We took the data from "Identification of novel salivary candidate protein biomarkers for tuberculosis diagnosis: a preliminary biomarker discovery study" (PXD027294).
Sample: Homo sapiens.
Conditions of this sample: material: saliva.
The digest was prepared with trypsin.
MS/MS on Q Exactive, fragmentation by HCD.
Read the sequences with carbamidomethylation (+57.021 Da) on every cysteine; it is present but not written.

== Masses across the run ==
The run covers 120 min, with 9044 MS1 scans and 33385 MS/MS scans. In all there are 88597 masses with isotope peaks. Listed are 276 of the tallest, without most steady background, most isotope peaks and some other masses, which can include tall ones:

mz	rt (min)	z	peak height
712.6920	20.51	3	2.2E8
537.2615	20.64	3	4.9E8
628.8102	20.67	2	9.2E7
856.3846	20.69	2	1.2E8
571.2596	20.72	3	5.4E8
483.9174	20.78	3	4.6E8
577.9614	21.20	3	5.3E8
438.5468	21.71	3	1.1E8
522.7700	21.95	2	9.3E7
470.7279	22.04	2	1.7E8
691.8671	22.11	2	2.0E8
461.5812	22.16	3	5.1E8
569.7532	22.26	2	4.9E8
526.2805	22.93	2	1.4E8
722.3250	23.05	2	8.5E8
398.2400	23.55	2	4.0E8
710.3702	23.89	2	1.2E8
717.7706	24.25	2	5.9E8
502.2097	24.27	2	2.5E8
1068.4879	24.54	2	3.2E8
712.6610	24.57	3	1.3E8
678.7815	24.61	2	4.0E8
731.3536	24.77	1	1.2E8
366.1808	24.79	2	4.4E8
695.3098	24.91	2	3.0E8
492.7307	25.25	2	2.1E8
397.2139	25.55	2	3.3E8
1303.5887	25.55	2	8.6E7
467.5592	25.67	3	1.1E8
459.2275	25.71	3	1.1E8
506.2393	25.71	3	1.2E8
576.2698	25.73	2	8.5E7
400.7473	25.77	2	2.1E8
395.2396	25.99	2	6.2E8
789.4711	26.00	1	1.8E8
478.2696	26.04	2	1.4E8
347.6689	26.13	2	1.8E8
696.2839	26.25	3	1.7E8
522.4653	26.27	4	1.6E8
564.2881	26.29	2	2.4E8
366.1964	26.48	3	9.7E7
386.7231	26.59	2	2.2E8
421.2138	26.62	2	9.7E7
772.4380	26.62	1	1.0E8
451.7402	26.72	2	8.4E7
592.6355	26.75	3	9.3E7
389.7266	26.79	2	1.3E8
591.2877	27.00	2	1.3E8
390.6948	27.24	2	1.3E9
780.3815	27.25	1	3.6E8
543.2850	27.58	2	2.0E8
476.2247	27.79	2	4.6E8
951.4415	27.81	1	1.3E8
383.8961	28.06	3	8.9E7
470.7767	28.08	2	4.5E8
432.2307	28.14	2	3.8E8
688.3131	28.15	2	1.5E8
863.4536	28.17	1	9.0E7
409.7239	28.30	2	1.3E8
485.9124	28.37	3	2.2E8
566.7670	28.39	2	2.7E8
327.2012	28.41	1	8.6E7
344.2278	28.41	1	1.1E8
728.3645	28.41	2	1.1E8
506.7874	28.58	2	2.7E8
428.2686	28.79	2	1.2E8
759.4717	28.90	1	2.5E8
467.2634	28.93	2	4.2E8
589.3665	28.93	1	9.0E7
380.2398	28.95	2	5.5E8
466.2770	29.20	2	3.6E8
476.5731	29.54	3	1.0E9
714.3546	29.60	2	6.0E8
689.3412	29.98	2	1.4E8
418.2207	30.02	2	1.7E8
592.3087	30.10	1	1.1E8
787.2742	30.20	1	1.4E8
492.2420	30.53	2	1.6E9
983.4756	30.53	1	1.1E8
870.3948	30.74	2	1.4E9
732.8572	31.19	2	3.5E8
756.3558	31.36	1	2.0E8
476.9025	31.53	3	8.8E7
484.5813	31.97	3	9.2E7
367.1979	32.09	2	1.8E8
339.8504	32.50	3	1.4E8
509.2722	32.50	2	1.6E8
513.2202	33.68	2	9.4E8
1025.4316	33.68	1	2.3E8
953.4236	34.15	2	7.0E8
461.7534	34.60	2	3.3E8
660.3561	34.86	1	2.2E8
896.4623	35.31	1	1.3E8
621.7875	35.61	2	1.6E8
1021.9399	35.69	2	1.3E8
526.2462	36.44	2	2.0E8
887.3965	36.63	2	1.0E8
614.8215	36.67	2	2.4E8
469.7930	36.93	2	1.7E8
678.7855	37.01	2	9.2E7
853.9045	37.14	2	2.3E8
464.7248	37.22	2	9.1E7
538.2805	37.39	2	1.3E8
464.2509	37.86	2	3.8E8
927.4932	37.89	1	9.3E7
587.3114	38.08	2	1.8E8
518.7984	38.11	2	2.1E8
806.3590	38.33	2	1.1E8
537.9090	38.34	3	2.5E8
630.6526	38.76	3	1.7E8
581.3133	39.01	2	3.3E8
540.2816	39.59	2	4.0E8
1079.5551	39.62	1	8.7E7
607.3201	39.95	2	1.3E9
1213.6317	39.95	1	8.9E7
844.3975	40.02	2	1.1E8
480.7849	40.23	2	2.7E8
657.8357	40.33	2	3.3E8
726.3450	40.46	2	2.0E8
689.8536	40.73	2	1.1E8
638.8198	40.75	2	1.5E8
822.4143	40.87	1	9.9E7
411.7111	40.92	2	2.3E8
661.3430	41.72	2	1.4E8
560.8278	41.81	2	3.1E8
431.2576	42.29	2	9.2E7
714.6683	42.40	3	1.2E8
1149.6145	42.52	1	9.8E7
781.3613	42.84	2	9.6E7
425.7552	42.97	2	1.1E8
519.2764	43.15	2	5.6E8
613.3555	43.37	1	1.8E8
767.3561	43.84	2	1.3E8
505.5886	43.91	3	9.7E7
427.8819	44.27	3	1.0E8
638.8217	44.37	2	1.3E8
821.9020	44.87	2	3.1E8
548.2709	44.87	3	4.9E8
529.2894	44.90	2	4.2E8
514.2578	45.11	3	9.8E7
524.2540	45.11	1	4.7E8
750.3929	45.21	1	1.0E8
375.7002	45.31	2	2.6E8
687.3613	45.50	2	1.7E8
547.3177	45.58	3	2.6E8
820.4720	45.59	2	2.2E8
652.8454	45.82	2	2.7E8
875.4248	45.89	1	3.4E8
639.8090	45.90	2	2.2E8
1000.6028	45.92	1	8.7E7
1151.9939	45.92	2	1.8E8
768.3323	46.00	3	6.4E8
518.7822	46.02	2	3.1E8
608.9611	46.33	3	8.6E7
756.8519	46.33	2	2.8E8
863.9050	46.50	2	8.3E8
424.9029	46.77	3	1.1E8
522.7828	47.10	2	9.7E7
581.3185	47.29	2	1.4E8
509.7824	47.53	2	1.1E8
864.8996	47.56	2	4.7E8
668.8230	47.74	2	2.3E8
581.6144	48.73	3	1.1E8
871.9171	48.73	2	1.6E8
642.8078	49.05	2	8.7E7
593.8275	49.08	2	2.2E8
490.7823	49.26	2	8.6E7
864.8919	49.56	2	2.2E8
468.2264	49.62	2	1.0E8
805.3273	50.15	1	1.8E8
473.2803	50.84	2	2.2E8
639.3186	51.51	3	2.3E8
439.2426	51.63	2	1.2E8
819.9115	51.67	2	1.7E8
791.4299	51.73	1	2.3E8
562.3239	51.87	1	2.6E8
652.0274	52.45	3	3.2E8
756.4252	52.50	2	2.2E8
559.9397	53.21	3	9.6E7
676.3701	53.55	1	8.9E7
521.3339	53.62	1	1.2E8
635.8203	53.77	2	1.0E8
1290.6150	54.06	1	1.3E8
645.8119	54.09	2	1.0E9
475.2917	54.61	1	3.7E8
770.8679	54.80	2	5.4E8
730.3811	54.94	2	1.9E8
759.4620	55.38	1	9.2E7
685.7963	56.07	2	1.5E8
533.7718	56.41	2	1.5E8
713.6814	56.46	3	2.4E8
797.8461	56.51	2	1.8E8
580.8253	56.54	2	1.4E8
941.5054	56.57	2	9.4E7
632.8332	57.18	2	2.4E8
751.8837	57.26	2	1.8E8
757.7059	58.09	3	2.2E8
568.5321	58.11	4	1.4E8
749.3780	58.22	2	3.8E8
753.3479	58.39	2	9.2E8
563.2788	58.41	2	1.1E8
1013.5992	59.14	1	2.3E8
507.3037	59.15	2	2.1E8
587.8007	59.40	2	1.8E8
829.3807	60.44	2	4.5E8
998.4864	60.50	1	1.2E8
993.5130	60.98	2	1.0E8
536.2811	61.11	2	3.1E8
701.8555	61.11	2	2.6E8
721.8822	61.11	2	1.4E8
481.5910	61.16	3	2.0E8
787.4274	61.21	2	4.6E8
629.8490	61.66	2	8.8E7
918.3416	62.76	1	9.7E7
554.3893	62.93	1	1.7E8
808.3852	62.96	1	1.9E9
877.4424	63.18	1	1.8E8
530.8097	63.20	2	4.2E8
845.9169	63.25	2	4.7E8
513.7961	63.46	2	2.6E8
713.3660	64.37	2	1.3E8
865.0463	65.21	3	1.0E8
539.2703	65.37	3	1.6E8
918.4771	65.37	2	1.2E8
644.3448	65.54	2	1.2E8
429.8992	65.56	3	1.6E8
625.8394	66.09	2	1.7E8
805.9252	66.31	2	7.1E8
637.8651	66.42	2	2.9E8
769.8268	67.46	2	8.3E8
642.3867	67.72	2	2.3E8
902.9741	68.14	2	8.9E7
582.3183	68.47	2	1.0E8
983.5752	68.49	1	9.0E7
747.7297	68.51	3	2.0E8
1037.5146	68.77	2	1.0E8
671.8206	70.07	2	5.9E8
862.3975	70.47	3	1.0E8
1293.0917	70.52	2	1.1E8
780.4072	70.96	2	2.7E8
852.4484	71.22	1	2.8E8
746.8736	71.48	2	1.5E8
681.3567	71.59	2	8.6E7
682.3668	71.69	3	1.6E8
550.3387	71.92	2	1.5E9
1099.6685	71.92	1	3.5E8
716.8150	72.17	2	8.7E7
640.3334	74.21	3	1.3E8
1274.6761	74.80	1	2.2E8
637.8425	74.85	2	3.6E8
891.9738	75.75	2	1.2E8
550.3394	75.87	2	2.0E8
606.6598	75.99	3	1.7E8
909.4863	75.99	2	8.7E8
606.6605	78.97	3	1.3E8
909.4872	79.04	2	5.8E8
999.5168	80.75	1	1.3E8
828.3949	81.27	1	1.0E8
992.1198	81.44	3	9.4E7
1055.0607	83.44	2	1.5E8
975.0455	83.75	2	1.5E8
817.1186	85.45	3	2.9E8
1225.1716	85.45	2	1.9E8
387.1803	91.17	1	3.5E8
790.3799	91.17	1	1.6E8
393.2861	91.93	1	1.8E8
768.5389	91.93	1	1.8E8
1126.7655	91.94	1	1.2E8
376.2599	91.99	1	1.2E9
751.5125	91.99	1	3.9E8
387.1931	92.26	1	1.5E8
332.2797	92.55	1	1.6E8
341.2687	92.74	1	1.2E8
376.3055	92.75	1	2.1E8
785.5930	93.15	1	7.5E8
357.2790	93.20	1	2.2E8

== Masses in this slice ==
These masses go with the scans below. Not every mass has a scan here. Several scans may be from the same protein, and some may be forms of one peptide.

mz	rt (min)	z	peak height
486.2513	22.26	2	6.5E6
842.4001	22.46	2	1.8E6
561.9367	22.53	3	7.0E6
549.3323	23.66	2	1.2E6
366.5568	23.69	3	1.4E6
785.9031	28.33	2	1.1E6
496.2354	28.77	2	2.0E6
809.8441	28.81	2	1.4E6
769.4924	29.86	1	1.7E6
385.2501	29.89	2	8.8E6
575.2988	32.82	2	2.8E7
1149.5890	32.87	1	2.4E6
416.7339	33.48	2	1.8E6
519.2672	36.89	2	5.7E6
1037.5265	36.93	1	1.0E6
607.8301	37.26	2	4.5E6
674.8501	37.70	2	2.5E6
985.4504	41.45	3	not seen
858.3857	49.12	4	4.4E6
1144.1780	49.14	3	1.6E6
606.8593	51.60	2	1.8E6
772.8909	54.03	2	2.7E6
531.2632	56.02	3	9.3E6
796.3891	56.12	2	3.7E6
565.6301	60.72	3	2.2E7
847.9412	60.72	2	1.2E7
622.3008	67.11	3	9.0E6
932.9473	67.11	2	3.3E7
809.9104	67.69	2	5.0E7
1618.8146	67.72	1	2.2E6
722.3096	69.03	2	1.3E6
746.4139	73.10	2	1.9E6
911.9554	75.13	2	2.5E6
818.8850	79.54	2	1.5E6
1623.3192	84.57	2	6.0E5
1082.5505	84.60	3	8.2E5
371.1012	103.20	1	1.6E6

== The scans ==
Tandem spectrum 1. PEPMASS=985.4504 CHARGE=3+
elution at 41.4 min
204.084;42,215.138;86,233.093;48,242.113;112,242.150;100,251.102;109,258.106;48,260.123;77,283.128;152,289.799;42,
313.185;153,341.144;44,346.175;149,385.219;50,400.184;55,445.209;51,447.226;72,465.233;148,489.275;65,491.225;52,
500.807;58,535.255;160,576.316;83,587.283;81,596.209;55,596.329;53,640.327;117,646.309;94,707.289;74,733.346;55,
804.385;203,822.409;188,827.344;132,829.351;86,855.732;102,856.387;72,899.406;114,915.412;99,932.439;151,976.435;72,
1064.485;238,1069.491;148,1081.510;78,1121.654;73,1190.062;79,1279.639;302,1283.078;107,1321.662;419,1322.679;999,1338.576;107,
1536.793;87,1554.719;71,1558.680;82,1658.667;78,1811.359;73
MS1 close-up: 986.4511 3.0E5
Putative peptide: STAMGAGGGHPEAFESSTPLHQAEDSQVR
Confidence: 90%
Alternative assignments: -
From: Alpha-2-macroglobulin-like protein 1 (A2ML1, A8K2U0)
Ion assignments: 1279.639 is y11, 1064.485 is y19^2+, 804.385 is y7, 535.255 is y9^2+, 932.439 is y8, 1069.491 is y9, 827.344 is b10, 640.327 is y11^2+, 242.113 is b3-H2O, 915.412 is y8-NH3, 829.351 is b18-H2O^2+, 587.283 is y5-NH3, 1190.062 is y22^2+, 260.123 is b3, 489.275 is y4, 733.346 is y6, 445.209 is internal-PEAF, 385.219 is y3-NH3

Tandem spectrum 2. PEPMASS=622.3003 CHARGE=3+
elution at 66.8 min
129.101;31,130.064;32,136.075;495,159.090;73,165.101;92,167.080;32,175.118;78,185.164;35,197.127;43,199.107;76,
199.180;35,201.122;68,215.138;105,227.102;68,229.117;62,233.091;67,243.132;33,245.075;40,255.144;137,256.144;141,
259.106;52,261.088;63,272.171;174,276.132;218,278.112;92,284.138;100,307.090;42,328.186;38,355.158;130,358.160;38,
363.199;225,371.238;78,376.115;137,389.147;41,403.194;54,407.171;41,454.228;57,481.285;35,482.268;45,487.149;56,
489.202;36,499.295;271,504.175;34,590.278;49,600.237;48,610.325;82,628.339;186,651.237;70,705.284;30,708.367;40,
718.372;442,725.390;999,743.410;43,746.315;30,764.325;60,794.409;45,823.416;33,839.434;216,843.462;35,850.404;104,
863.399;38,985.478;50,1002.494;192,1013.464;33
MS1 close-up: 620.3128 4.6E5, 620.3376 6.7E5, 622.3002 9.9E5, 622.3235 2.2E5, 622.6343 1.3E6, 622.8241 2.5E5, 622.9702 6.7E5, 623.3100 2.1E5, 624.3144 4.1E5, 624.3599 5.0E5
Putative peptide: FQMEDLVYNPEQVPR
Confidence: 99%
Alternative assignments: -
From: Alpha-2-macroglobulin-like protein 1 (A2ML1, A8K2U0)
Ion assignments: 725.390 is y6, 136.075 is imm(Y), 499.295 is y4, 363.199 is y6^2+, 276.132 is b2, 839.434 is y7, 1002.494 is y8, 628.339 is y5, 272.171 is y2, 255.144 is y2-NH3, 376.115 is internal-MED, 355.158 is internal-PEQ, 850.404 is y14-H2O^2+, 278.112 is internal-YN, 610.325 is y5-H2O, 175.118 is y1, 371.238 is y3, 199.107 is internal-PE-CO, 651.237 is b5, 227.102 is internal-PE, 201.122 is internal-DL-CO, 261.088 is internal-ME, 229.117 is internal-DL, 764.325 is b6, 454.228 is internal-PEQV, 259.106 is b2-NH3, 985.478 is y8-NH3, 482.268 is y4-NH3, 197.127 is internal-VP, 407.171 is b3, 389.147 is internal-QME, 245.075 is internal-ED, 708.367 is y6-NH3, 358.160 is internal-EDL, 328.186 is internal-DLV, 863.399 is b7, 489.202 is internal-MEDL, 481.285 is y4-H2O, 504.175 is internal-QMED, 746.315 is b6-H2O

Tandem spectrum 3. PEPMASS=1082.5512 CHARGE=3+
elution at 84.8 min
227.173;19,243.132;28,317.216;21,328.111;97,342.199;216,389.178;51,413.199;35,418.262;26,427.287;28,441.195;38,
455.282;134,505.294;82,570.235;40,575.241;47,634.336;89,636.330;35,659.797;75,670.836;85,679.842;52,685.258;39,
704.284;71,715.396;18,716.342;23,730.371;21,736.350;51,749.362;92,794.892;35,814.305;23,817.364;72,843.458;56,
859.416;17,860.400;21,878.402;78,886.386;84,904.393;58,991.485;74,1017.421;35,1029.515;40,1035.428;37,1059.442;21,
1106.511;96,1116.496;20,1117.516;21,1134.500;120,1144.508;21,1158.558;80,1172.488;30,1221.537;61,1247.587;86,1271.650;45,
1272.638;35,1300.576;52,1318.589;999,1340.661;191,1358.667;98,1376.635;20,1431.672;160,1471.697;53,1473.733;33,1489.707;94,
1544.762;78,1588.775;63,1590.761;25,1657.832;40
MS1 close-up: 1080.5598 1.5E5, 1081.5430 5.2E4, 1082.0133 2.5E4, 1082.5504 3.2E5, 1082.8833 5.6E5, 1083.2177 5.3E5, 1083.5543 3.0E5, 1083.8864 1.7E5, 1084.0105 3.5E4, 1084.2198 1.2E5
Putative peptide: VLELPYQGEELSMVILLPDDIEDESTGLK
Confidence: 99%
Alternative assignments: -
From: Leukocyte elastase inhibitor (SERPINB1, P30740)
Ion assignments: 1318.589 is y12, 342.199 is b3, 1340.661 is b12-H2O, 1431.672 is y13, 455.282 is b4, 1358.667 is b12, 328.111 is internal-PDD, 1106.511 is y10, 1489.707 is b13, 749.362 is y7, 634.336 is y6, 505.294 is y5, 1158.558 is b10, 878.402 is y8, 1544.762 is y14, 659.797 is y12^2+, 991.485 is y9, 704.284 is internal-PYQGEE, 1588.775 is b14, 1221.537 is y11, 843.458 is b7, 1471.697 is b13-H2O, 1300.576 is y12-H2O, 389.178 is internal-PYQ, 575.241 is internal-PYQGE, 1271.650 is b11, 1029.515 is b9, 570.235 is internal-PDDIE, 1657.832 is y15, 685.258 is internal-PDDIED, 441.195 is internal-LPDD, 243.132 is internal-LE, 427.287 is a4, 418.262 is y4, 716.342 is y13^2+, 317.216 is y3, 860.400 is y8-H2O, 227.173 is internal-IL, 715.396 is b6

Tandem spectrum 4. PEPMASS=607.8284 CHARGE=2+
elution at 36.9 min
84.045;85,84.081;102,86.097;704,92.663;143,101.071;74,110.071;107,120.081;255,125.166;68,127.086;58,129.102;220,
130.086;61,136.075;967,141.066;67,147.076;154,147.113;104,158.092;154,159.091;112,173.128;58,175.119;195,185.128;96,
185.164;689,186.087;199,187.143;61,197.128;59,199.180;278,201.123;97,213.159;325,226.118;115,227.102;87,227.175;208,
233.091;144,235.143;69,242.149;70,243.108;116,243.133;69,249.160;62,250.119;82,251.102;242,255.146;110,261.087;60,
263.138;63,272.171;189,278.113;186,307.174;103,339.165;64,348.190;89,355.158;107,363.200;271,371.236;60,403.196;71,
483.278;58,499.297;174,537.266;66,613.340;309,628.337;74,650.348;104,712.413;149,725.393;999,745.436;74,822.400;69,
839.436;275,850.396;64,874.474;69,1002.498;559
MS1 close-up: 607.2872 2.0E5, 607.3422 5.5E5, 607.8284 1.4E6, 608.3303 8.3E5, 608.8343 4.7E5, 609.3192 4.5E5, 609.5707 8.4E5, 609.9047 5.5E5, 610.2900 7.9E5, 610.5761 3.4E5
Relative to scan 2, the neutral mass is about 650.24 Da lighter. Shared peaks include that scan's y2, y3, y4, y5, y6, y6^2+, y7 and y8. Shifted by that mass: scan 2's b7 to 213.159 (b2 here).
Putative peptide: LVYNPEQVPR
Confidence: 99%
Alternative assignments: -
From: Alpha-2-macroglobulin-like protein 1 (A2ML1, A8K2U0)
Ion assignments: 725.393 is y6, 136.075 is imm(Y), 86.097 is imm(L/I), 185.164 is a2, 1002.498 is y8, 213.159 is b2, 839.436 is y7, 363.200 is y6^2+, 175.119 is y1, 272.171 is y2, 278.113 is internal-YN, 499.297 is y4, 158.092 is y1-NH3, 255.146 is y2-NH3, 355.158 is internal-PEQ, 227.102 is internal-PE, 84.045 is imm(E-H2O), 250.119 is internal-YN-CO, 101.071 is imm(Q), 628.337 is y5, 235.143 is internal-VY-CO, 822.400 is y7-NH3, 263.138 is internal-VY, 371.236 is y3, 197.128 is internal-VP

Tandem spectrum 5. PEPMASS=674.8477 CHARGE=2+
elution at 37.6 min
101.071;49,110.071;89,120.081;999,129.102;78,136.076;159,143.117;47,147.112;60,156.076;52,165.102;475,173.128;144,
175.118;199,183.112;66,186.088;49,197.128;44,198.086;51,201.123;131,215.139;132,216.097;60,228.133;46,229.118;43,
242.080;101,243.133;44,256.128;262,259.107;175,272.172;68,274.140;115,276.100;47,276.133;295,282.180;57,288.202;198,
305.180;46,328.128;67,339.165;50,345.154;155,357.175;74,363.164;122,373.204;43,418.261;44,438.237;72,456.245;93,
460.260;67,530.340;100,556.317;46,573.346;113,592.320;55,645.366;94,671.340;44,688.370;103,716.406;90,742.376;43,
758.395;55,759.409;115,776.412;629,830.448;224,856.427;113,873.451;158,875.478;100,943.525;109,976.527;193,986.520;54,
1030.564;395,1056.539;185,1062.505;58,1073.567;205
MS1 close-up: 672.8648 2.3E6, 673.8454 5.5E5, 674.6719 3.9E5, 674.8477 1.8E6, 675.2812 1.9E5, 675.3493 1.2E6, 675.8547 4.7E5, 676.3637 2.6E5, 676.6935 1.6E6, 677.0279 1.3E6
Putative peptide: FQSLNADINK(carb)R
Confidence: 85%
Alternative assignments: -
From: Leukocyte elastase inhibitor (SERPINB1, P30740)
Ion assignments: 120.081 is imm(F), 276.133 is b2, 1073.567 is y9, 175.118 is y1, 1056.539 is y9-NH3, 259.107 is b2-NH3, 873.451 is y7, 345.154 is b3-H2O, 363.164 is b3, 759.409 is y6, 573.346 is y4, 856.427 is y7-NH3, 688.370 is y5, 460.260 is y3, 101.071 is imm(Q), 556.317 is y4-NH3, 671.340 is y5-NH3, 742.376 is y6-NH3

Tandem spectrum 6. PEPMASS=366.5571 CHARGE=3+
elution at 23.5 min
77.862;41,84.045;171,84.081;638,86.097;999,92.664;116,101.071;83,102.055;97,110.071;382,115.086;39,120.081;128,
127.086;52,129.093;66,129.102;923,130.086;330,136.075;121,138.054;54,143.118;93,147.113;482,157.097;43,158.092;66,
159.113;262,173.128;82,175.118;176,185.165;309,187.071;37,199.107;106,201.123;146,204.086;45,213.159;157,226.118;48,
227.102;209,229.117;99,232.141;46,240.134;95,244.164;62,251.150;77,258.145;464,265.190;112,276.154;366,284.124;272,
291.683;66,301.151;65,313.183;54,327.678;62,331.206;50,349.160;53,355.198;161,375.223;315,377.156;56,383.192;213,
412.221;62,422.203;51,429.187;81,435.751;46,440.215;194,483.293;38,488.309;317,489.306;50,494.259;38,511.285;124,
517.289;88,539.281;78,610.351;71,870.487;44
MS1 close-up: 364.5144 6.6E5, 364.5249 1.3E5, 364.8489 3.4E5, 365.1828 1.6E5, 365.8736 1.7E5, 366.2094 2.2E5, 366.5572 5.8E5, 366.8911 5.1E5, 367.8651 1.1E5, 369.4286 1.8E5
Putative peptide: VKPEGVLVEK
Confidence: 99%
Alternative assignments: -
From: Alpha-2-macroglobulin-like protein 1 (A2ML1, A8K2U0)
Ion assignments: 86.097 is imm(L/I), 129.102 is y1-H2O, 84.081 is imm(K-NH3), 147.113 is y1, 258.145 is y2-H2O, 276.154 is y2, 130.086 is y1-NH3, 488.309 is y4, 375.223 is y3, 284.124 is internal-PEG, 383.192 is internal-PEGV, 84.045 is imm(E-H2O), 355.198 is internal-KPE, 511.285 is b5, 102.055 is imm(E), 610.351 is b6, 412.221 is internal-KPEG, 435.751 is y8^2+, 870.487 is y8, 483.293 is a5, 494.259 is b5-NH3

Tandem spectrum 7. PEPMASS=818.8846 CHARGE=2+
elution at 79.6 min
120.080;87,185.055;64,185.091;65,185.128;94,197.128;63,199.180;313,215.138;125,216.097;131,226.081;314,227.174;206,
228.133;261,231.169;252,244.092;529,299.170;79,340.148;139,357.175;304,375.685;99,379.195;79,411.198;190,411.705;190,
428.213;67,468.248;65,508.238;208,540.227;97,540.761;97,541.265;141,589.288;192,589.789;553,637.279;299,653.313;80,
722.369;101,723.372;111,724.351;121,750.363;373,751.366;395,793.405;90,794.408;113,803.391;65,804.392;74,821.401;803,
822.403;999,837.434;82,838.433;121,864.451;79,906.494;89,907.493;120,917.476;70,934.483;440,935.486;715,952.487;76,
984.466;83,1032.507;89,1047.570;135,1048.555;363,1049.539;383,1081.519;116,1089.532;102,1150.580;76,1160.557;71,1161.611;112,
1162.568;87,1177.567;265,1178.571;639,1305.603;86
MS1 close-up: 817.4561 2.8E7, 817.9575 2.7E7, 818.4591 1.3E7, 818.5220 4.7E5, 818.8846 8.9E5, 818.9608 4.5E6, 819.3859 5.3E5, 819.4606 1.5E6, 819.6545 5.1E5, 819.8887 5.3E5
Putative peptide: PSFSEGTDLFSFFR
Confidence: 30%
Alternative assignments: -
From: Alpha-2-macroglobulin-like protein 1 (A2ML1, A8K2U0), if the peptide is right
Ion assignments: 1089.532 is y9, 1032.507 is y8, 120.080 is imm(F), 1305.603 is y11, 653.313 is y11^2+, 185.091 is b2

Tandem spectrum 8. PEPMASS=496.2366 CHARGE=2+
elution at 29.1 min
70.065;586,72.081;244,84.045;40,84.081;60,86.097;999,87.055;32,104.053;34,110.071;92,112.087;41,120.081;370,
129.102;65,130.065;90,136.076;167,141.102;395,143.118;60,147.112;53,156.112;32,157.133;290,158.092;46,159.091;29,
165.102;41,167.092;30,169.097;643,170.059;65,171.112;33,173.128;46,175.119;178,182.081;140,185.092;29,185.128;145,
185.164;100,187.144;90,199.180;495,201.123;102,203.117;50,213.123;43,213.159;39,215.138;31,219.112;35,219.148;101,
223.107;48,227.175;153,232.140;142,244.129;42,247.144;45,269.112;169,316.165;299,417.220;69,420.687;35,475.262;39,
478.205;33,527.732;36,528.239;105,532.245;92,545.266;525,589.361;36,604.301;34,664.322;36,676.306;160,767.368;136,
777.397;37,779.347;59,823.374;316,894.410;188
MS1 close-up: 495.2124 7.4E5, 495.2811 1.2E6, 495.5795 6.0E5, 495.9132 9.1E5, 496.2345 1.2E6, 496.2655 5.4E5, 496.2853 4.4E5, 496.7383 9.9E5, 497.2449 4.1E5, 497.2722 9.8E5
Putative peptide: PAFMPSEGR
Confidence: 99%
Alternative assignments: -
From: Alpha-actinin-1 (ACTN1, P12814)
Ion assignments: 169.097 is b2, 70.065 is imm(P), 545.266 is y5, 141.102 is a2, 120.081 is imm(F), 823.374 is y7, 316.165 is b3, 894.410 is y8, 175.119 is y1, 676.306 is y6, 232.140 is y2, 528.239 is y5-NH3, 158.092 is y1-NH3, 112.087 is imm(R-NH3), 84.045 is imm(E-H2O), 219.112 is internal-AF, 104.053 is imm(M), 185.092 is internal-PS

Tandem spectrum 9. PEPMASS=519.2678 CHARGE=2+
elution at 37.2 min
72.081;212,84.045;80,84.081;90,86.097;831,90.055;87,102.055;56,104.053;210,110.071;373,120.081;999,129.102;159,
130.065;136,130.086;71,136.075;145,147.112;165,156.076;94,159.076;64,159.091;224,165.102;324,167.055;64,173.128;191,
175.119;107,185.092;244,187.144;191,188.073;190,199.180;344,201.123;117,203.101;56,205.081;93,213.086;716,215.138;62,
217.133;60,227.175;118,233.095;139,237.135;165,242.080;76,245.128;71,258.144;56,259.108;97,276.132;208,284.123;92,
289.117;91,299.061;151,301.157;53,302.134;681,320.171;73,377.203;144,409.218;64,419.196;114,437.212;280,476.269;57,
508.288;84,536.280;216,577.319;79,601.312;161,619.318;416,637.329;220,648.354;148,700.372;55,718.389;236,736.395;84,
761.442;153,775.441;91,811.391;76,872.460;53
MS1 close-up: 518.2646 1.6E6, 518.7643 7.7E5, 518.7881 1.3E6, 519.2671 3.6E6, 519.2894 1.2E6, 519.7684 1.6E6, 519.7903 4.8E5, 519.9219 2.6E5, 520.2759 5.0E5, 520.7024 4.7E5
Putative peptide: EAVHVTVPDA
Confidence: 99%
Alternative assignments: -
From: Alpha-2-macroglobulin-like protein 1 (A2ML1, A8K2U0)
Ion assignments: 302.134 is y3, 619.318 is b6-H2O, 110.071 is imm(H), 437.212 is b4, 718.389 is b7-H2O, 637.329 is b6, 536.280 is b5, 72.081 is imm(V), 601.312 is y6, 205.081 is y2, 284.123 is y3-H2O, 90.055 is y1, 508.288 is a5, 736.395 is b7, 84.045 is imm(E-H2O), 409.218 is a4, 102.055 is a1

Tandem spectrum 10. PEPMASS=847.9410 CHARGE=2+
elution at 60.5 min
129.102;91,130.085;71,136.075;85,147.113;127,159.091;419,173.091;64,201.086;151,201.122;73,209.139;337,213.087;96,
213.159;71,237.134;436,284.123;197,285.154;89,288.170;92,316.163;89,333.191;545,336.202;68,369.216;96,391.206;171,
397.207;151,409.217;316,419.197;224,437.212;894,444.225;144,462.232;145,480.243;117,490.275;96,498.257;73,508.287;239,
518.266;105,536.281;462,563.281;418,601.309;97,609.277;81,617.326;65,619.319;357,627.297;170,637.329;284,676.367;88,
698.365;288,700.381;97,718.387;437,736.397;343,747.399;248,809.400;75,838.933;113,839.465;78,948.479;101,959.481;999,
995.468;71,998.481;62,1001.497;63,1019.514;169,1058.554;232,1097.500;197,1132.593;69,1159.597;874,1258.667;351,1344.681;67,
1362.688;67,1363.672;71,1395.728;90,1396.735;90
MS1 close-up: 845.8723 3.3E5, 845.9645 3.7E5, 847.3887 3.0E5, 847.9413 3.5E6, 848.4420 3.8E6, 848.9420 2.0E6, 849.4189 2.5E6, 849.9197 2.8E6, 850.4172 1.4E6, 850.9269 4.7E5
Against scan 9, this peptide measures about 657.35 Da heavier. The peaks in common include that scan's b4, b5, b6 and b7. Moved by the same mass: scan 9's y1 to 747.399 (y6 here), y3 to 959.481 (y8 here), y6 to 1258.667 (y11 here).
Putative peptide: EAVHVTVPDAITEWK
Confidence: 99%
Alternative assignments: -
From: Alpha-2-macroglobulin-like protein 1 (A2ML1, A8K2U0)
Ion assignments: 959.481 is y8, 437.212 is b4, 1159.597 is y10, 333.191 is y2, 536.281 is b5, 718.387 is b7-H2O, 237.134 is internal-VH, 159.091 is imm(W), 563.281 is y4, 619.319 is b6-H2O, 1258.667 is y11, 736.397 is b7, 209.139 is internal-VH-CO, 409.217 is a4, 698.365 is y12^2+, 637.329 is b6, 747.399 is y6, 508.287 is a5, 1058.554 is y9, 284.123 is internal-PDA, 627.297 is internal-PDAITE, 1019.514 is b10, 201.086 is b2, 397.207 is internal-PDAI, 462.232 is y3, 444.225 is y3-H2O, 147.113 is y1, 480.243 is y8^2+, 838.933 is parent-H2O^2+, 518.266 is b5-H2O, 948.479 is b9, 213.087 is internal-PD, 129.102 is y1-H2O, 1396.735 is y12 isotope, 1395.728 is y12, 316.163 is y2-NH3, 676.367 is y5, 498.257 is internal-PDAIT, 201.122 is internal-VT, 130.085 is y1-NH3, 1132.593 is b11, 336.202 is internal-VHV, 1344.681 is b13-H2O, 1362.688 is b13, 617.326 is b12^2+, 173.091 is a2, 1001.497 is b10-H2O

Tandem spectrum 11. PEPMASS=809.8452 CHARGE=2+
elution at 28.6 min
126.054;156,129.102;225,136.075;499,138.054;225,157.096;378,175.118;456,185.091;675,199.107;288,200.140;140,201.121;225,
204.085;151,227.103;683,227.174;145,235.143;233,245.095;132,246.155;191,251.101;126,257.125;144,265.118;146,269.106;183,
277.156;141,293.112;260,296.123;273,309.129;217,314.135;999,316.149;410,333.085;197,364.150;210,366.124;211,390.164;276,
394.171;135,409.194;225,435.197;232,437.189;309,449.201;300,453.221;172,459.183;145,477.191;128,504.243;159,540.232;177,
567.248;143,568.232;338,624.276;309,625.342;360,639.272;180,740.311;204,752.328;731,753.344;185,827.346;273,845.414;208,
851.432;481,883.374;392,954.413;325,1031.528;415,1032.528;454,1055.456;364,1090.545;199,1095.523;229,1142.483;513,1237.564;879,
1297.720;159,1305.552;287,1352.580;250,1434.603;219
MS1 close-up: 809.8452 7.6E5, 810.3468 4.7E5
Putative peptide: SPEYSTAMGAGGGHPEA
Confidence: 99%
Alternative assignments: -
From: Alpha-2-macroglobulin-like protein 1 (A2ML1, A8K2U0)
Ion assignments: 314.135 is b3, 752.328 is y9, 185.091 is b2, 1142.483 is y13, 136.075 is imm(Y), 316.149 is y3, 883.374 is y10, 157.096 is a2, 1055.456 is y12, 954.413 is y11, 624.276 is y7, 449.201 is a4, 1305.552 is y14, 390.164 is internal-PEY, 296.123 is b3-H2O, 435.197 is y4-H2O, 1434.603 is y15, 309.129 is internal-GGGH, 459.183 is b4-H2O, 567.248 is y6, 477.191 is b4

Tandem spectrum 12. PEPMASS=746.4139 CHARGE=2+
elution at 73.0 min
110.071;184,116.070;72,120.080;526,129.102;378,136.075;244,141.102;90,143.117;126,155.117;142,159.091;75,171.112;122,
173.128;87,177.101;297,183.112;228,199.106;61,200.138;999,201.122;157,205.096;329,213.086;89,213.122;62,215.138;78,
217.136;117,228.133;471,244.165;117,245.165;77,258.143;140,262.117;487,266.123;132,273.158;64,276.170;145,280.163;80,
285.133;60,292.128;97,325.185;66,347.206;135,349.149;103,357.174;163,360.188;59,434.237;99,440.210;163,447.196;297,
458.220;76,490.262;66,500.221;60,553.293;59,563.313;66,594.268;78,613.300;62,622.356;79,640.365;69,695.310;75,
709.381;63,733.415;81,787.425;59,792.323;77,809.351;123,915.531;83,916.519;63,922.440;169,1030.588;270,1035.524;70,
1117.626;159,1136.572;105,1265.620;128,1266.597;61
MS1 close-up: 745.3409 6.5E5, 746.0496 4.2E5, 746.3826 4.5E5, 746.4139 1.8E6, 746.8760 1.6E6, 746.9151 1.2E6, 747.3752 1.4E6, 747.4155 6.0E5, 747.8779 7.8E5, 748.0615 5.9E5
Putative peptide: GFGLSPTVGLTAFKP
Confidence: 99%
Alternative assignments: -
From: Alpha-2-macroglobulin-like protein 1 (A2ML1, A8K2U0)
Ion assignments: 120.080 is imm(F), 262.117 is b3, 205.096 is b2, 177.101 is a2, 1030.588 is y10, 1117.626 is y11, 258.143 is internal-GLS, 347.206 is internal-AFK, 244.165 is y2, 915.531 is y9-H2O, 733.415 is y7, 116.070 is y1, 563.313 is y5, 709.381 is y14-NH3^2+

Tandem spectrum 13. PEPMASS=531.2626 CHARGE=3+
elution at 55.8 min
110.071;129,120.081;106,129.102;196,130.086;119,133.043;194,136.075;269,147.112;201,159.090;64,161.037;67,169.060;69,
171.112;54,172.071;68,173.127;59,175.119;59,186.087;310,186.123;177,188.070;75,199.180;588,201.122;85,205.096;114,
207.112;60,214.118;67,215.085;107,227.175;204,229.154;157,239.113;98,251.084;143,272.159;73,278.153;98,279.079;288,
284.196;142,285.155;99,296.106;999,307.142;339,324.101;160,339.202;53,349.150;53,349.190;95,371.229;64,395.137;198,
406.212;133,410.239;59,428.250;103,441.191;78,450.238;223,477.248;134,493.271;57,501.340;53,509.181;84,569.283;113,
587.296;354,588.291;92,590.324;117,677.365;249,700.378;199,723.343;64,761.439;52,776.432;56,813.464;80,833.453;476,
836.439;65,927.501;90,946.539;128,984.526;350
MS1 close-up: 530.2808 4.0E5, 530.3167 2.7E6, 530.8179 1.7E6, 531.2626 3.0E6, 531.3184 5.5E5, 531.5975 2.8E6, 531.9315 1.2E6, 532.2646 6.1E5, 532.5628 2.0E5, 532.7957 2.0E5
Putative peptide: CYANVGNLLHTAMK
Confidence: 99%
Alternative assignments: -
From: Alpha-2-macroglobulin-like protein 1 (A2ML1, A8K2U0)
Ion assignments: 296.106 is a2, 199.180 is internal-LL-CO, 587.296 is y5, 984.526 is y9, 186.087 is internal-AN, 136.075 is imm(Y), 450.238 is y4, 227.175 is internal-LL, 147.112 is y1, 700.378 is y6, 395.137 is b3, 129.102 is y1-H2O, 133.043 is a1, 186.123 is internal-NV-CO, 324.101 is b2, 110.071 is imm(H), 130.086 is y1-NH3, 569.283 is y5-H2O, 285.155 is internal-ANV, 278.153 is y2, 239.113 is internal-HT, 349.190 is y3, 927.501 is y8, 509.181 is b4, 813.464 is y7, 441.191 is internal-HTAM, 172.071 is internal-GN, 214.118 is internal-NV, 349.150 is internal-YAN

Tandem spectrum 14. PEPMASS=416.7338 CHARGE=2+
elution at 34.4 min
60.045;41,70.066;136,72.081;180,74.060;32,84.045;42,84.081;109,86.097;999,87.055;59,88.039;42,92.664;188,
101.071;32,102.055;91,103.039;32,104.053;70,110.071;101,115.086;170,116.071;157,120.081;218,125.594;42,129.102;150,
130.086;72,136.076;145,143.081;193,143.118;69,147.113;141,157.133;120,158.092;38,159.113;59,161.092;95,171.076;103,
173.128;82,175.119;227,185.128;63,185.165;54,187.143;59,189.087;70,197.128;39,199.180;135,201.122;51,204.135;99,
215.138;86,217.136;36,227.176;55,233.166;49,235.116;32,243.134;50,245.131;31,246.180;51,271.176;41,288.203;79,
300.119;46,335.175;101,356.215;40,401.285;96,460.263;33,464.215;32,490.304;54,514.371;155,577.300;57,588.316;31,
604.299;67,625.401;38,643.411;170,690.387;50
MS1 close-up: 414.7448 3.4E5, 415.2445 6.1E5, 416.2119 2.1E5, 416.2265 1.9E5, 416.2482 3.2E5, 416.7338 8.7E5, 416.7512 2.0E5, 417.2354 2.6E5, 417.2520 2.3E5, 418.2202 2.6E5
Putative peptide: AALLEMGK
Confidence: 95%
Alternative assignments: -
From: Alpha-2-macroglobulin-like protein 1 (A2ML1, A8K2U0)
Ion assignments: 86.097 is imm(L/I), 143.081 is b2, 115.086 is a2, 129.102 is y1-H2O, 147.113 is y1, 84.081 is imm(K-NH3), 335.175 is y3, 204.135 is y2, 102.055 is imm(E), 130.086 is y1-NH3, 104.053 is imm(M), 577.300 is y5, 690.387 is y6, 84.045 is imm(E-H2O), 356.215 is internal-LLE, 464.215 is y4

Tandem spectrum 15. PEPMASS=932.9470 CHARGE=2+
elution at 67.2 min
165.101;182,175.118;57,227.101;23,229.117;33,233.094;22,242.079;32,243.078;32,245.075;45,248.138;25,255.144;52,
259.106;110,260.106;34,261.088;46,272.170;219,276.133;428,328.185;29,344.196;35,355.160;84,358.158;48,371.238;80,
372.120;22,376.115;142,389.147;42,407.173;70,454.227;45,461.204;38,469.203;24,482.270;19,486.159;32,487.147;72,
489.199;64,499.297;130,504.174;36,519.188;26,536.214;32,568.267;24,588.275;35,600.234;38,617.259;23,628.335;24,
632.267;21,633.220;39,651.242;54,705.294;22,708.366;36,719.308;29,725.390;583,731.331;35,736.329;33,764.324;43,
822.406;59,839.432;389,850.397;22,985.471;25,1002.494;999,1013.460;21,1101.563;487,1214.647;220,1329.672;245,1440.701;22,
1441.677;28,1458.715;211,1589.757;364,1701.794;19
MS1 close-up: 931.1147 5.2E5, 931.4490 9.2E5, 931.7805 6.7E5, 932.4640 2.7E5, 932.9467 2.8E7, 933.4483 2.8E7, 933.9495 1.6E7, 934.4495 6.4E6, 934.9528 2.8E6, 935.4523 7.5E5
The same neutral mass as scan 2, at another charge and at about the same time. Recurring here: that scan's y1, y2, y3, y4, y5, y6, y7 and y8.
Putative peptide: FQMEDLVYNPEQVPR
Confidence: 99%
Alternative assignments: -
From: Alpha-2-macroglobulin-like protein 1 (A2ML1, A8K2U0)
Ion assignments: 1002.494 is y8, 725.390 is y6, 1101.563 is y9, 276.133 is b2, 839.432 is y7, 1589.757 is y13, 1329.672 is y11, 1214.647 is y10, 272.170 is y2, 1458.715 is y12, 376.115 is internal-MED, 499.297 is y4, 259.106 is b2-NH3, 355.160 is internal-PEQ, 371.238 is y3, 407.173 is b3, 489.199 is internal-MEDL, 822.406 is y7-NH3, 175.118 is y1, 651.242 is b5, 255.144 is y2-NH3, 358.158 is internal-EDL, 261.088 is internal-ME, 245.075 is internal-ED, 454.227 is internal-PEQV, 764.324 is b6, 389.147 is internal-QME, 708.366 is y6-NH3, 504.174 is internal-QMED, 260.106 is internal-QM, 736.329 is a6, 229.117 is internal-DL, 536.214 is b4, 243.078 is internal-ME-H2O, 328.185 is internal-DLV, 1441.677 is y12-NH3, 519.188 is b4-NH3, 985.471 is y8-NH3, 248.138 is a2, 469.203 is internal-NPEQ, 628.335 is y5, 227.101 is internal-PE, 850.397 is y14-H2O^2+, 233.094 is internal-ME-CO, 1440.701 is y12-H2O, 482.270 is y4-NH3

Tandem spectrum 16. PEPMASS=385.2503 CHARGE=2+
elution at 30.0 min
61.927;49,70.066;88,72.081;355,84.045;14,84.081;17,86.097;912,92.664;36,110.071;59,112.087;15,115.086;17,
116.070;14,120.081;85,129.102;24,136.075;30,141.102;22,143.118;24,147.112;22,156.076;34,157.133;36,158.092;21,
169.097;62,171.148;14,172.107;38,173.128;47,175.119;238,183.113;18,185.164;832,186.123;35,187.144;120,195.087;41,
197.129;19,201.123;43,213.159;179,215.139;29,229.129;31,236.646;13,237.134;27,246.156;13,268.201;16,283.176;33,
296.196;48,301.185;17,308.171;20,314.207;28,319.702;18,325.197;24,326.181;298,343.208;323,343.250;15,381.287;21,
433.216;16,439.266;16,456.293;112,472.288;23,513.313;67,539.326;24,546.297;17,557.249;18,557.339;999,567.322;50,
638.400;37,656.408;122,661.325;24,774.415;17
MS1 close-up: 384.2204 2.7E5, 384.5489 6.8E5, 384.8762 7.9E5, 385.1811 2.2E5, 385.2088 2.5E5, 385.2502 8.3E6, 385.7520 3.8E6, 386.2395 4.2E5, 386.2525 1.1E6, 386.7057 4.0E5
Putative peptide: LVTLPAR
Confidence: 99%
Alternative assignments: -
From: Alpha-2-macroglobulin-like protein 1 (A2ML1, A8K2U0)
Ion assignments: 557.339 is y5, 86.097 is imm(L/I), 185.164 is a2, 72.081 is imm(V), 343.208 is y3, 326.181 is y3-NH3, 175.119 is y1, 213.159 is b2, 656.408 is y6, 187.144 is internal-TL-CO, 456.293 is y4, 70.066 is imm(P), 169.097 is internal-PA, 296.196 is b3-H2O, 173.128 is internal-VT-CO, 201.123 is internal-VT, 638.400 is y6-H2O, 229.129 is y2-NH3, 215.139 is internal-TL, 314.207 is b3, 325.197 is y3-H2O, 539.326 is y5-H2O, 141.102 is internal-PA-CO, 158.092 is y1-NH3, 197.129 is internal-TL-H2O, 183.113 is internal-VT-H2O, 319.702 is y6-H2O^2+, 439.266 is y4-NH3, 112.087 is imm(R-NH3), 246.156 is y2

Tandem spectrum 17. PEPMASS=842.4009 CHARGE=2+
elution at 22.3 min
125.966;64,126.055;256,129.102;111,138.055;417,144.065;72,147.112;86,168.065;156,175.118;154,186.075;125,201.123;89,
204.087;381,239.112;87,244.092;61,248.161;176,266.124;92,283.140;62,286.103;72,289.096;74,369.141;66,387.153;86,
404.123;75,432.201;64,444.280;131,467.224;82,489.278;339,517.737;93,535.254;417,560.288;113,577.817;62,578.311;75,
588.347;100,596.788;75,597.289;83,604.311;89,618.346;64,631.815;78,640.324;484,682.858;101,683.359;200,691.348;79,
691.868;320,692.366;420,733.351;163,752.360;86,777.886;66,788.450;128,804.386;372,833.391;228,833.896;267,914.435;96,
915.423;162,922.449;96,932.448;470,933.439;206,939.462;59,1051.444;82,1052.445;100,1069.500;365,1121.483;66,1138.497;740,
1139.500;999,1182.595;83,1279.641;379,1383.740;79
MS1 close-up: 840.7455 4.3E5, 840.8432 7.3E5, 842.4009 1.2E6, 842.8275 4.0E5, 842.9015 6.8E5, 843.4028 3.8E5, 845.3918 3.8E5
Compared with scan 1, this peptide measures about 1270.54 Da lighter. Recurring here: that scan's y4, y6, y7, y8, y9, y9^2+, y11 and y11^2+.
Putative peptide: ESSTPLHQAEDSQVR
Confidence: 99%
Alternative assignments: -
From: Alpha-2-macroglobulin-like protein 1 (A2ML1, A8K2U0)
Ion assignments: 640.324 is y11^2+, 932.448 is y8, 535.254 is y9^2+, 1279.641 is y11, 804.386 is y7, 1069.500 is y9, 489.278 is y4, 833.896 is parent-NH3^2+, 833.391 is parent-H2O^2+, 933.439 is b9-H2O, 733.351 is y6, 915.423 is y8-NH3, 175.118 is y1, 914.435 is y8-H2O, 266.124 is internal-HQ, 604.311 is y5, 752.360 is b7, 387.153 is b4-H2O, 1182.595 is y10, 597.289 is b6-H2O, 467.224 is b9-H2O^2+, 631.815 is y11-NH3^2+, 286.103 is b3-H2O, 777.886 is y14^2+, 432.201 is b8-NH3^2+

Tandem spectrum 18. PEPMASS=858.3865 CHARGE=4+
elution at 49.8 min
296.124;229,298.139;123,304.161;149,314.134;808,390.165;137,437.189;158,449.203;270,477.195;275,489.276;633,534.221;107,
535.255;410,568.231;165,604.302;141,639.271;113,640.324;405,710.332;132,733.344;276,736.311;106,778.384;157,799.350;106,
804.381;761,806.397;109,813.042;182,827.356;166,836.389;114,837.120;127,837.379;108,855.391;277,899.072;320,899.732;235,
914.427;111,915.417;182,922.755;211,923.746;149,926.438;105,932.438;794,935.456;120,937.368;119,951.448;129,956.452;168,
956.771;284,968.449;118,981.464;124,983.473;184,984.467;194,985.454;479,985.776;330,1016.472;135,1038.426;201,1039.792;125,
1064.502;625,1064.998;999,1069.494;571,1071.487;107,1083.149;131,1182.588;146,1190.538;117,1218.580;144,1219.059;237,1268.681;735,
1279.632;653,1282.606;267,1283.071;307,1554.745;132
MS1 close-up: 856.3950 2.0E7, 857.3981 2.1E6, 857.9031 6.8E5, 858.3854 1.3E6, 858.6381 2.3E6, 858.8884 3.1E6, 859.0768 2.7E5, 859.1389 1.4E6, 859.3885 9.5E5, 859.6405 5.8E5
Compared with scan 1, the neutral mass is about 476.19 Da heavier. Recurring here: that scan's y6, y7, y8, y9, y9^2+, y11, y11^2+ and y19^2+. Moved by the same mass: scan 1's b3 to 736.311 (b7 here).
Putative peptide: SPEYSTAMGAGGGHPEAFESSTPLHQAEDSQVR
Confidence: 99%
Alternative assignments: -
From: Alpha-2-macroglobulin-like protein 1 (A2ML1, A8K2U0)
Ion assignments: 1064.998 is y19^2+ isotope, 314.134 is b3, 932.438 is y8, 804.381 is y7, 1279.632 is y11, 489.276 is y4, 1064.502 is y19^2+, 1069.494 is y9, 985.454 is y29^3+, 535.255 is y9^2+, 640.324 is y11^2+, 899.072 is y26^3+, 855.391 is y25^3+, 733.344 is y6, 477.195 is b4, 449.203 is a4, 1282.606 is y25^2+, 296.124 is b3-H2O, 922.755 is y27^3+, 915.417 is y8-NH3, 1182.588 is y10, 604.302 is y5, 390.165 is internal-PEY, 1554.745 is y14, 951.448 is y17^2+, 1039.792 is y30^3+, 298.139 is internal-PEA, 836.389 is y24^3+, 914.427 is y8-H2O, 736.311 is b7

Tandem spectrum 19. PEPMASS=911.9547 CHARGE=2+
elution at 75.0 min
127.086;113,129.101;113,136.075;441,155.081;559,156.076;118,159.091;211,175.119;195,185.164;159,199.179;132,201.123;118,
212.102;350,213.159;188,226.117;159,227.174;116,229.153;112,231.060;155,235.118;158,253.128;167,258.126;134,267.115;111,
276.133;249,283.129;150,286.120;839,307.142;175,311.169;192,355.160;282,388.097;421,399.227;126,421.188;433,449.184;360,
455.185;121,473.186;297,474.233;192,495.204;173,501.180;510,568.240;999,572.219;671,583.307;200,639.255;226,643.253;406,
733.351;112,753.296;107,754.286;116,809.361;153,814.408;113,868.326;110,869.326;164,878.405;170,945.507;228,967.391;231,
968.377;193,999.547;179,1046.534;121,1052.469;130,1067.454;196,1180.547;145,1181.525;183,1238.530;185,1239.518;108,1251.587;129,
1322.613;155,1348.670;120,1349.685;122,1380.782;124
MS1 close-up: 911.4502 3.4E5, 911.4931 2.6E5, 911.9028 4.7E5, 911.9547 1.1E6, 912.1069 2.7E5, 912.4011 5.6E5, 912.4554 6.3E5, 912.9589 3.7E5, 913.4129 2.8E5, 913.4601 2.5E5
Putative peptide: LVFQQDTLPNVPGMYT
Confidence: 60%
Alternative assignments: -
From: Alpha-2-macroglobulin-like protein 1 (A2ML1, A8K2U0), if the peptide is right
Ion assignments: 568.240 is y5, 136.075 is imm(Y), 945.507 is b8, 213.159 is b2, 878.405 is y8, 185.164 is a2, 283.129 is y2, 814.408 is b7-H2O

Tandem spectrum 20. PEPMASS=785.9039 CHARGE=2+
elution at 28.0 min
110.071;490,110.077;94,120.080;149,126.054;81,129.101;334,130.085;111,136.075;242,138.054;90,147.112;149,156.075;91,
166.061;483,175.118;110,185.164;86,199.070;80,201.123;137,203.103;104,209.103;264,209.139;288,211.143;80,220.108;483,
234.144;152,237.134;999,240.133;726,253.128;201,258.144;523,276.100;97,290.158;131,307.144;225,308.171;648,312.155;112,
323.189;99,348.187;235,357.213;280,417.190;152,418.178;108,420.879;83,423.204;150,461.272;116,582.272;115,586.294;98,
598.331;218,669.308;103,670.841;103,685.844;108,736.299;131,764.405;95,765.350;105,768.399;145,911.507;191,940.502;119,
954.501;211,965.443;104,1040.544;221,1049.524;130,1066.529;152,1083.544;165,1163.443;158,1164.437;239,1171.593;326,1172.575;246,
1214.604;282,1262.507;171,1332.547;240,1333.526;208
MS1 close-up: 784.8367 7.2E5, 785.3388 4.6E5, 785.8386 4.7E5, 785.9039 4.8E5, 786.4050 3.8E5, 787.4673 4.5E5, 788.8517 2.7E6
Putative peptide: GSLVMEGQK(carb)HLNSK
Confidence: 80%
Alternative assignments: -
From: Alpha-2-macroglobulin-like protein 1 (A2ML1, A8K2U0), if the peptide is right
Ion assignments: 240.133 is b3-H2O, 258.144 is b3, 110.071 is imm(H), 129.101 is y1-H2O, 1214.604 is y10, 357.213 is b4, 348.187 is y3, 598.331 is y5, 954.501 is y8, 1083.544 is y9, 1066.529 is y9-NH3, 234.144 is y2, 147.112 is y1, 461.272 is y4, 130.085 is y1-NH3

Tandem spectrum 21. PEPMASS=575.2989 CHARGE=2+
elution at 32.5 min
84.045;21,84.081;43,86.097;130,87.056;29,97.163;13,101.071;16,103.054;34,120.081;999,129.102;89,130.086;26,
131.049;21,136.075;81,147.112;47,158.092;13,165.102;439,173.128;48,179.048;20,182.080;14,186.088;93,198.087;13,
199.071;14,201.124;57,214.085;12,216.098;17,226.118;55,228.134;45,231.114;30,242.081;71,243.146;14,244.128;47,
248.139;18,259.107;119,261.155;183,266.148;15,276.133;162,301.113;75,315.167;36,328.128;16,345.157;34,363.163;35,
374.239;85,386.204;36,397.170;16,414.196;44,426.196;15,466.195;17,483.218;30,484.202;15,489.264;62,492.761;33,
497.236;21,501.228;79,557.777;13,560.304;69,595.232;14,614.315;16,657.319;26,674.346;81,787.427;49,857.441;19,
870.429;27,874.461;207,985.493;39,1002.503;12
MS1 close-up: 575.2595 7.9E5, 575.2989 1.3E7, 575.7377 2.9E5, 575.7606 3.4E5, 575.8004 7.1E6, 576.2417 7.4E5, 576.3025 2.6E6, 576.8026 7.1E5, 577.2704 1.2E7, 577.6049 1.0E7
Against scan 5, this peptide measures about 199.10 Da lighter. Shared peaks include scan 5's b2 and b3. Shifted by that mass: scan 5's y3 to 261.155 (y2 here), y4 to 374.239 (y3 here), y5 to 489.264 (y4 here), y6 to 560.304 (y5 here), y7 to 674.346 (y6 here).
Putative peptide: FQSLNADINK
Confidence: 99%
Alternative assignments: -
From: Leukocyte elastase inhibitor (SERPINB1, P30740)
Ion assignments: 120.081 is imm(F), 874.461 is y8, 261.155 is y2, 276.133 is b2, 86.097 is imm(L/I), 259.107 is b2-NH3, 186.088 is internal-NA, 129.102 is y1-H2O, 374.239 is y3, 674.346 is y6, 301.113 is internal-NAD, 560.304 is y5, 489.264 is y4, 201.124 is internal-SL, 787.427 is y7, 173.128 is internal-SL-CO, 244.128 is y2-NH3, 147.112 is y1, 228.134 is internal-LN, 414.196 is internal-LNAD, 84.081 is imm(K-NH3), 315.167 is internal-SLN, 386.204 is internal-SLNA, 363.163 is b3, 345.157 is b3-H2O, 492.761 is y9-H2O^2+, 87.056 is imm(N), 130.086 is y1-NH3, 657.319 is y6-NH3, 84.045 is imm(Q-NH3), 857.441 is y8-NH3, 248.139 is a2, 216.098 is internal-QS, 101.071 is imm(Q), 243.146 is y2-H2O, 198.087 is internal-QS-H2O, 158.092 is internal-NA-CO

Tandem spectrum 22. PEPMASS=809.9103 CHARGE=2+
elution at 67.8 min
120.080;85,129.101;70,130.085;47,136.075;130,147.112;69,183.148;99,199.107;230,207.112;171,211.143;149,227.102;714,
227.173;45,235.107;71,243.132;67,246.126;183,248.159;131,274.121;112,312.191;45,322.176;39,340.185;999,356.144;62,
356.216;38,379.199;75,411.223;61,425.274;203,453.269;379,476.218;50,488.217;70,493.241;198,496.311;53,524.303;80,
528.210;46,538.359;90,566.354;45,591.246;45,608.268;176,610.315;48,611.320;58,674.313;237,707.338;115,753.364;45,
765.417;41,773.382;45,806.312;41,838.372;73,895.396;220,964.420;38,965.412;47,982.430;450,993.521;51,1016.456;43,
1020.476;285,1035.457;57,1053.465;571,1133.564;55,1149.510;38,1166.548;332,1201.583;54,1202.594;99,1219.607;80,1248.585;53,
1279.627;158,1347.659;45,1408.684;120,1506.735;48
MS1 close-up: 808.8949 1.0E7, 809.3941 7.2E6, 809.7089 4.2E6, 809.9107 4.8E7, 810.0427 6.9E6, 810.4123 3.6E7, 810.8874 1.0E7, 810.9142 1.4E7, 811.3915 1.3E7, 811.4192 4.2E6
Putative peptide: IPELLASGMVDNMTK
Confidence: 99%
Alternative assignments: -
From: Leukocyte elastase inhibitor (SERPINB1, P30740)
Ion assignments: 340.185 is b3, 227.102 is internal-PE, 1053.465 is y10, 982.430 is y9, 453.269 is b4, 1166.548 is y11, 199.107 is internal-PE-CO, 895.396 is y8, 425.274 is a4, 493.241 is y4, 608.268 is y5, 1279.627 is y12, 211.143 is b2, 248.159 is y2, 1408.684 is y13, 707.338 is y6, 183.148 is a2, 538.359 is a5, 524.303 is internal-PELLA, 379.199 is y3, 838.372 is y7, 129.101 is y1-H2O, 147.112 is y1, 243.132 is internal-EL, 1035.457 is y10-H2O, 476.218 is y4-NH3, 130.085 is y1-NH3, 965.412 is y9-NH3, 227.173 is internal-LL, 591.246 is y5-NH3, 753.364 is y14^2+, 566.354 is b5, 312.191 is a3, 322.176 is b3-H2O, 964.420 is y9-H2O, 356.216 is internal-ELL

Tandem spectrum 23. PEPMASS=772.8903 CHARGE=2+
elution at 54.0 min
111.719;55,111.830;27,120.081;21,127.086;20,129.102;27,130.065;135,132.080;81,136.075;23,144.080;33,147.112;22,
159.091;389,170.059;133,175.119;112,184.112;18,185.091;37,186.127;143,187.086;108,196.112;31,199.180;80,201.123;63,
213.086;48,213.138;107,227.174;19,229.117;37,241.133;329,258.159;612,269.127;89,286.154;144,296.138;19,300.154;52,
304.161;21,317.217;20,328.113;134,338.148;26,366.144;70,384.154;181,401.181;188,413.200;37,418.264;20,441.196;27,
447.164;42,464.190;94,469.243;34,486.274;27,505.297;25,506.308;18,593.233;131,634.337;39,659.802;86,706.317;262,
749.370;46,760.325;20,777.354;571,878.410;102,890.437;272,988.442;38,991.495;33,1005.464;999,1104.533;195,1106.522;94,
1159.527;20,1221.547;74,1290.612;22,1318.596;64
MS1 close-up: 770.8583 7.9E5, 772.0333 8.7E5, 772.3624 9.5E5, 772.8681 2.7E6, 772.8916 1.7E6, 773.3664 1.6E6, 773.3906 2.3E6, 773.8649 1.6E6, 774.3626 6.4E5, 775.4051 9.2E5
Compared with scan 3, this peptide measures about 1700.87 Da lighter. Recurring here: that scan's y6, y7, y8, y9, y10, y11, y12 and y12^2+.
Putative peptide: LLPDDIEDESTGLK
Confidence: 90%
Alternative assignments: -
From: Leukocyte elastase inhibitor (SERPINB1, P30740)
Ion assignments: 878.410 is y8, 1106.522 is y10, 659.802 is y12^2+, 199.180 is a2, 1221.547 is y11, 1318.596 is y12, 749.370 is y7, 634.337 is y6, 991.495 is y9, 129.102 is y1-H2O, 505.297 is y5, 147.112 is y1, 418.264 is y4, 317.217 is y3, 227.174 is b2

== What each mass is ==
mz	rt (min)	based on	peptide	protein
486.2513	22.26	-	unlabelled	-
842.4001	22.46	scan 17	ESSTPLHQAEDSQVR	A2ML1
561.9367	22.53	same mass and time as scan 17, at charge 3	ESSTPLHQAEDSQVR	A2ML1
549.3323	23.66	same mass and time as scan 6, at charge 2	VKPEGVLVEK	A2ML1
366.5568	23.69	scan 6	VKPEGVLVEK	A2ML1
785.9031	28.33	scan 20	GSLVMEGQK(carb)HLNSK (uncertain)	A2ML1, if the peptide is right
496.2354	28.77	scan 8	PAFMPSEGR	ACTN1
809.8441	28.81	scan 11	SPEYSTAMGAGGGHPEA	A2ML1
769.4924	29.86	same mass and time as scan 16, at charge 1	LVTLPAR	A2ML1
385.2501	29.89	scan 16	LVTLPAR	A2ML1
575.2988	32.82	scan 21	FQSLNADINK	SERPINB1
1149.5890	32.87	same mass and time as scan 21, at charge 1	FQSLNADINK	SERPINB1
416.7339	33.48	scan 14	AALLEMGK	A2ML1
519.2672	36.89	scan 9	EAVHVTVPDA	A2ML1
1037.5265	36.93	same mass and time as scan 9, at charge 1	EAVHVTVPDA	A2ML1
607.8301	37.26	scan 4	LVYNPEQVPR	A2ML1
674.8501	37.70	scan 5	FQSLNADINK(carb)R	SERPINB1
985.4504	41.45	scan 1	STAMGAGGGHPEAFESSTPLHQAEDSQVR	A2ML1
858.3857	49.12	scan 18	SPEYSTAMGAGGGHPEAFESSTPLHQAEDSQVR	A2ML1
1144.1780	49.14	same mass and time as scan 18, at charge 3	SPEYSTAMGAGGGHPEAFESSTPLHQAEDSQVR	A2ML1
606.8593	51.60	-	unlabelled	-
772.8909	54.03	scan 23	LLPDDIEDESTGLK	SERPINB1
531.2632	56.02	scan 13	CYANVGNLLHTAMK	A2ML1
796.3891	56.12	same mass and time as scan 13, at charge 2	CYANVGNLLHTAMK	A2ML1
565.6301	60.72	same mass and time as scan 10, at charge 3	EAVHVTVPDAITEWK	A2ML1
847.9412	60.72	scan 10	EAVHVTVPDAITEWK	A2ML1
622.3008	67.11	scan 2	FQMEDLVYNPEQVPR	A2ML1
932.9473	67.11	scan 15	FQMEDLVYNPEQVPR	A2ML1
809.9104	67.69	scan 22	IPELLASGMVDNMTK	SERPINB1
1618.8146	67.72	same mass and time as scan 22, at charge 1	IPELLASGMVDNMTK	SERPINB1
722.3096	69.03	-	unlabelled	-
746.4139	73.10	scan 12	GFGLSPTVGLTAFKP	A2ML1
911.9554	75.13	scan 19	LVFQQDTLPNVPGMYT (uncertain)	A2ML1, if the peptide is right
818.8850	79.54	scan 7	PSFSEGTDLFSFFR (only a guess)	A2ML1, if the peptide is right
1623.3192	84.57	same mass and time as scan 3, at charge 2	VLELPYQGEELSMVILLPDDIEDESTGLK	SERPINB1
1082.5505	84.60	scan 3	VLELPYQGEELSMVILLPDDIEDESTGLK	SERPINB1
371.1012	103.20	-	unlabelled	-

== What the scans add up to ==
- Scans 1, 2, 4, 6, 9, 10, 11, 12, 13, 14, 15, 16, 17 and 18: 13 peptides of Alpha-2-macroglobulin-like protein 1 (A2ML1, A8K2U0). These scans cover residues 24-30, 419-433, 698-730, 750-764, 775-789, 903-912, 1075-1088 and 1103-1110 of its 1454 residues. Scans 7, 19 and 20 may belong here too.
- Scans 3, 5, 21, 22 and 23: 5 peptides of Leukocyte elastase inhibitor (SERPINB1, P30740). These scans cover residues 70-80, 144-158 and 216-244 of its 379 residues.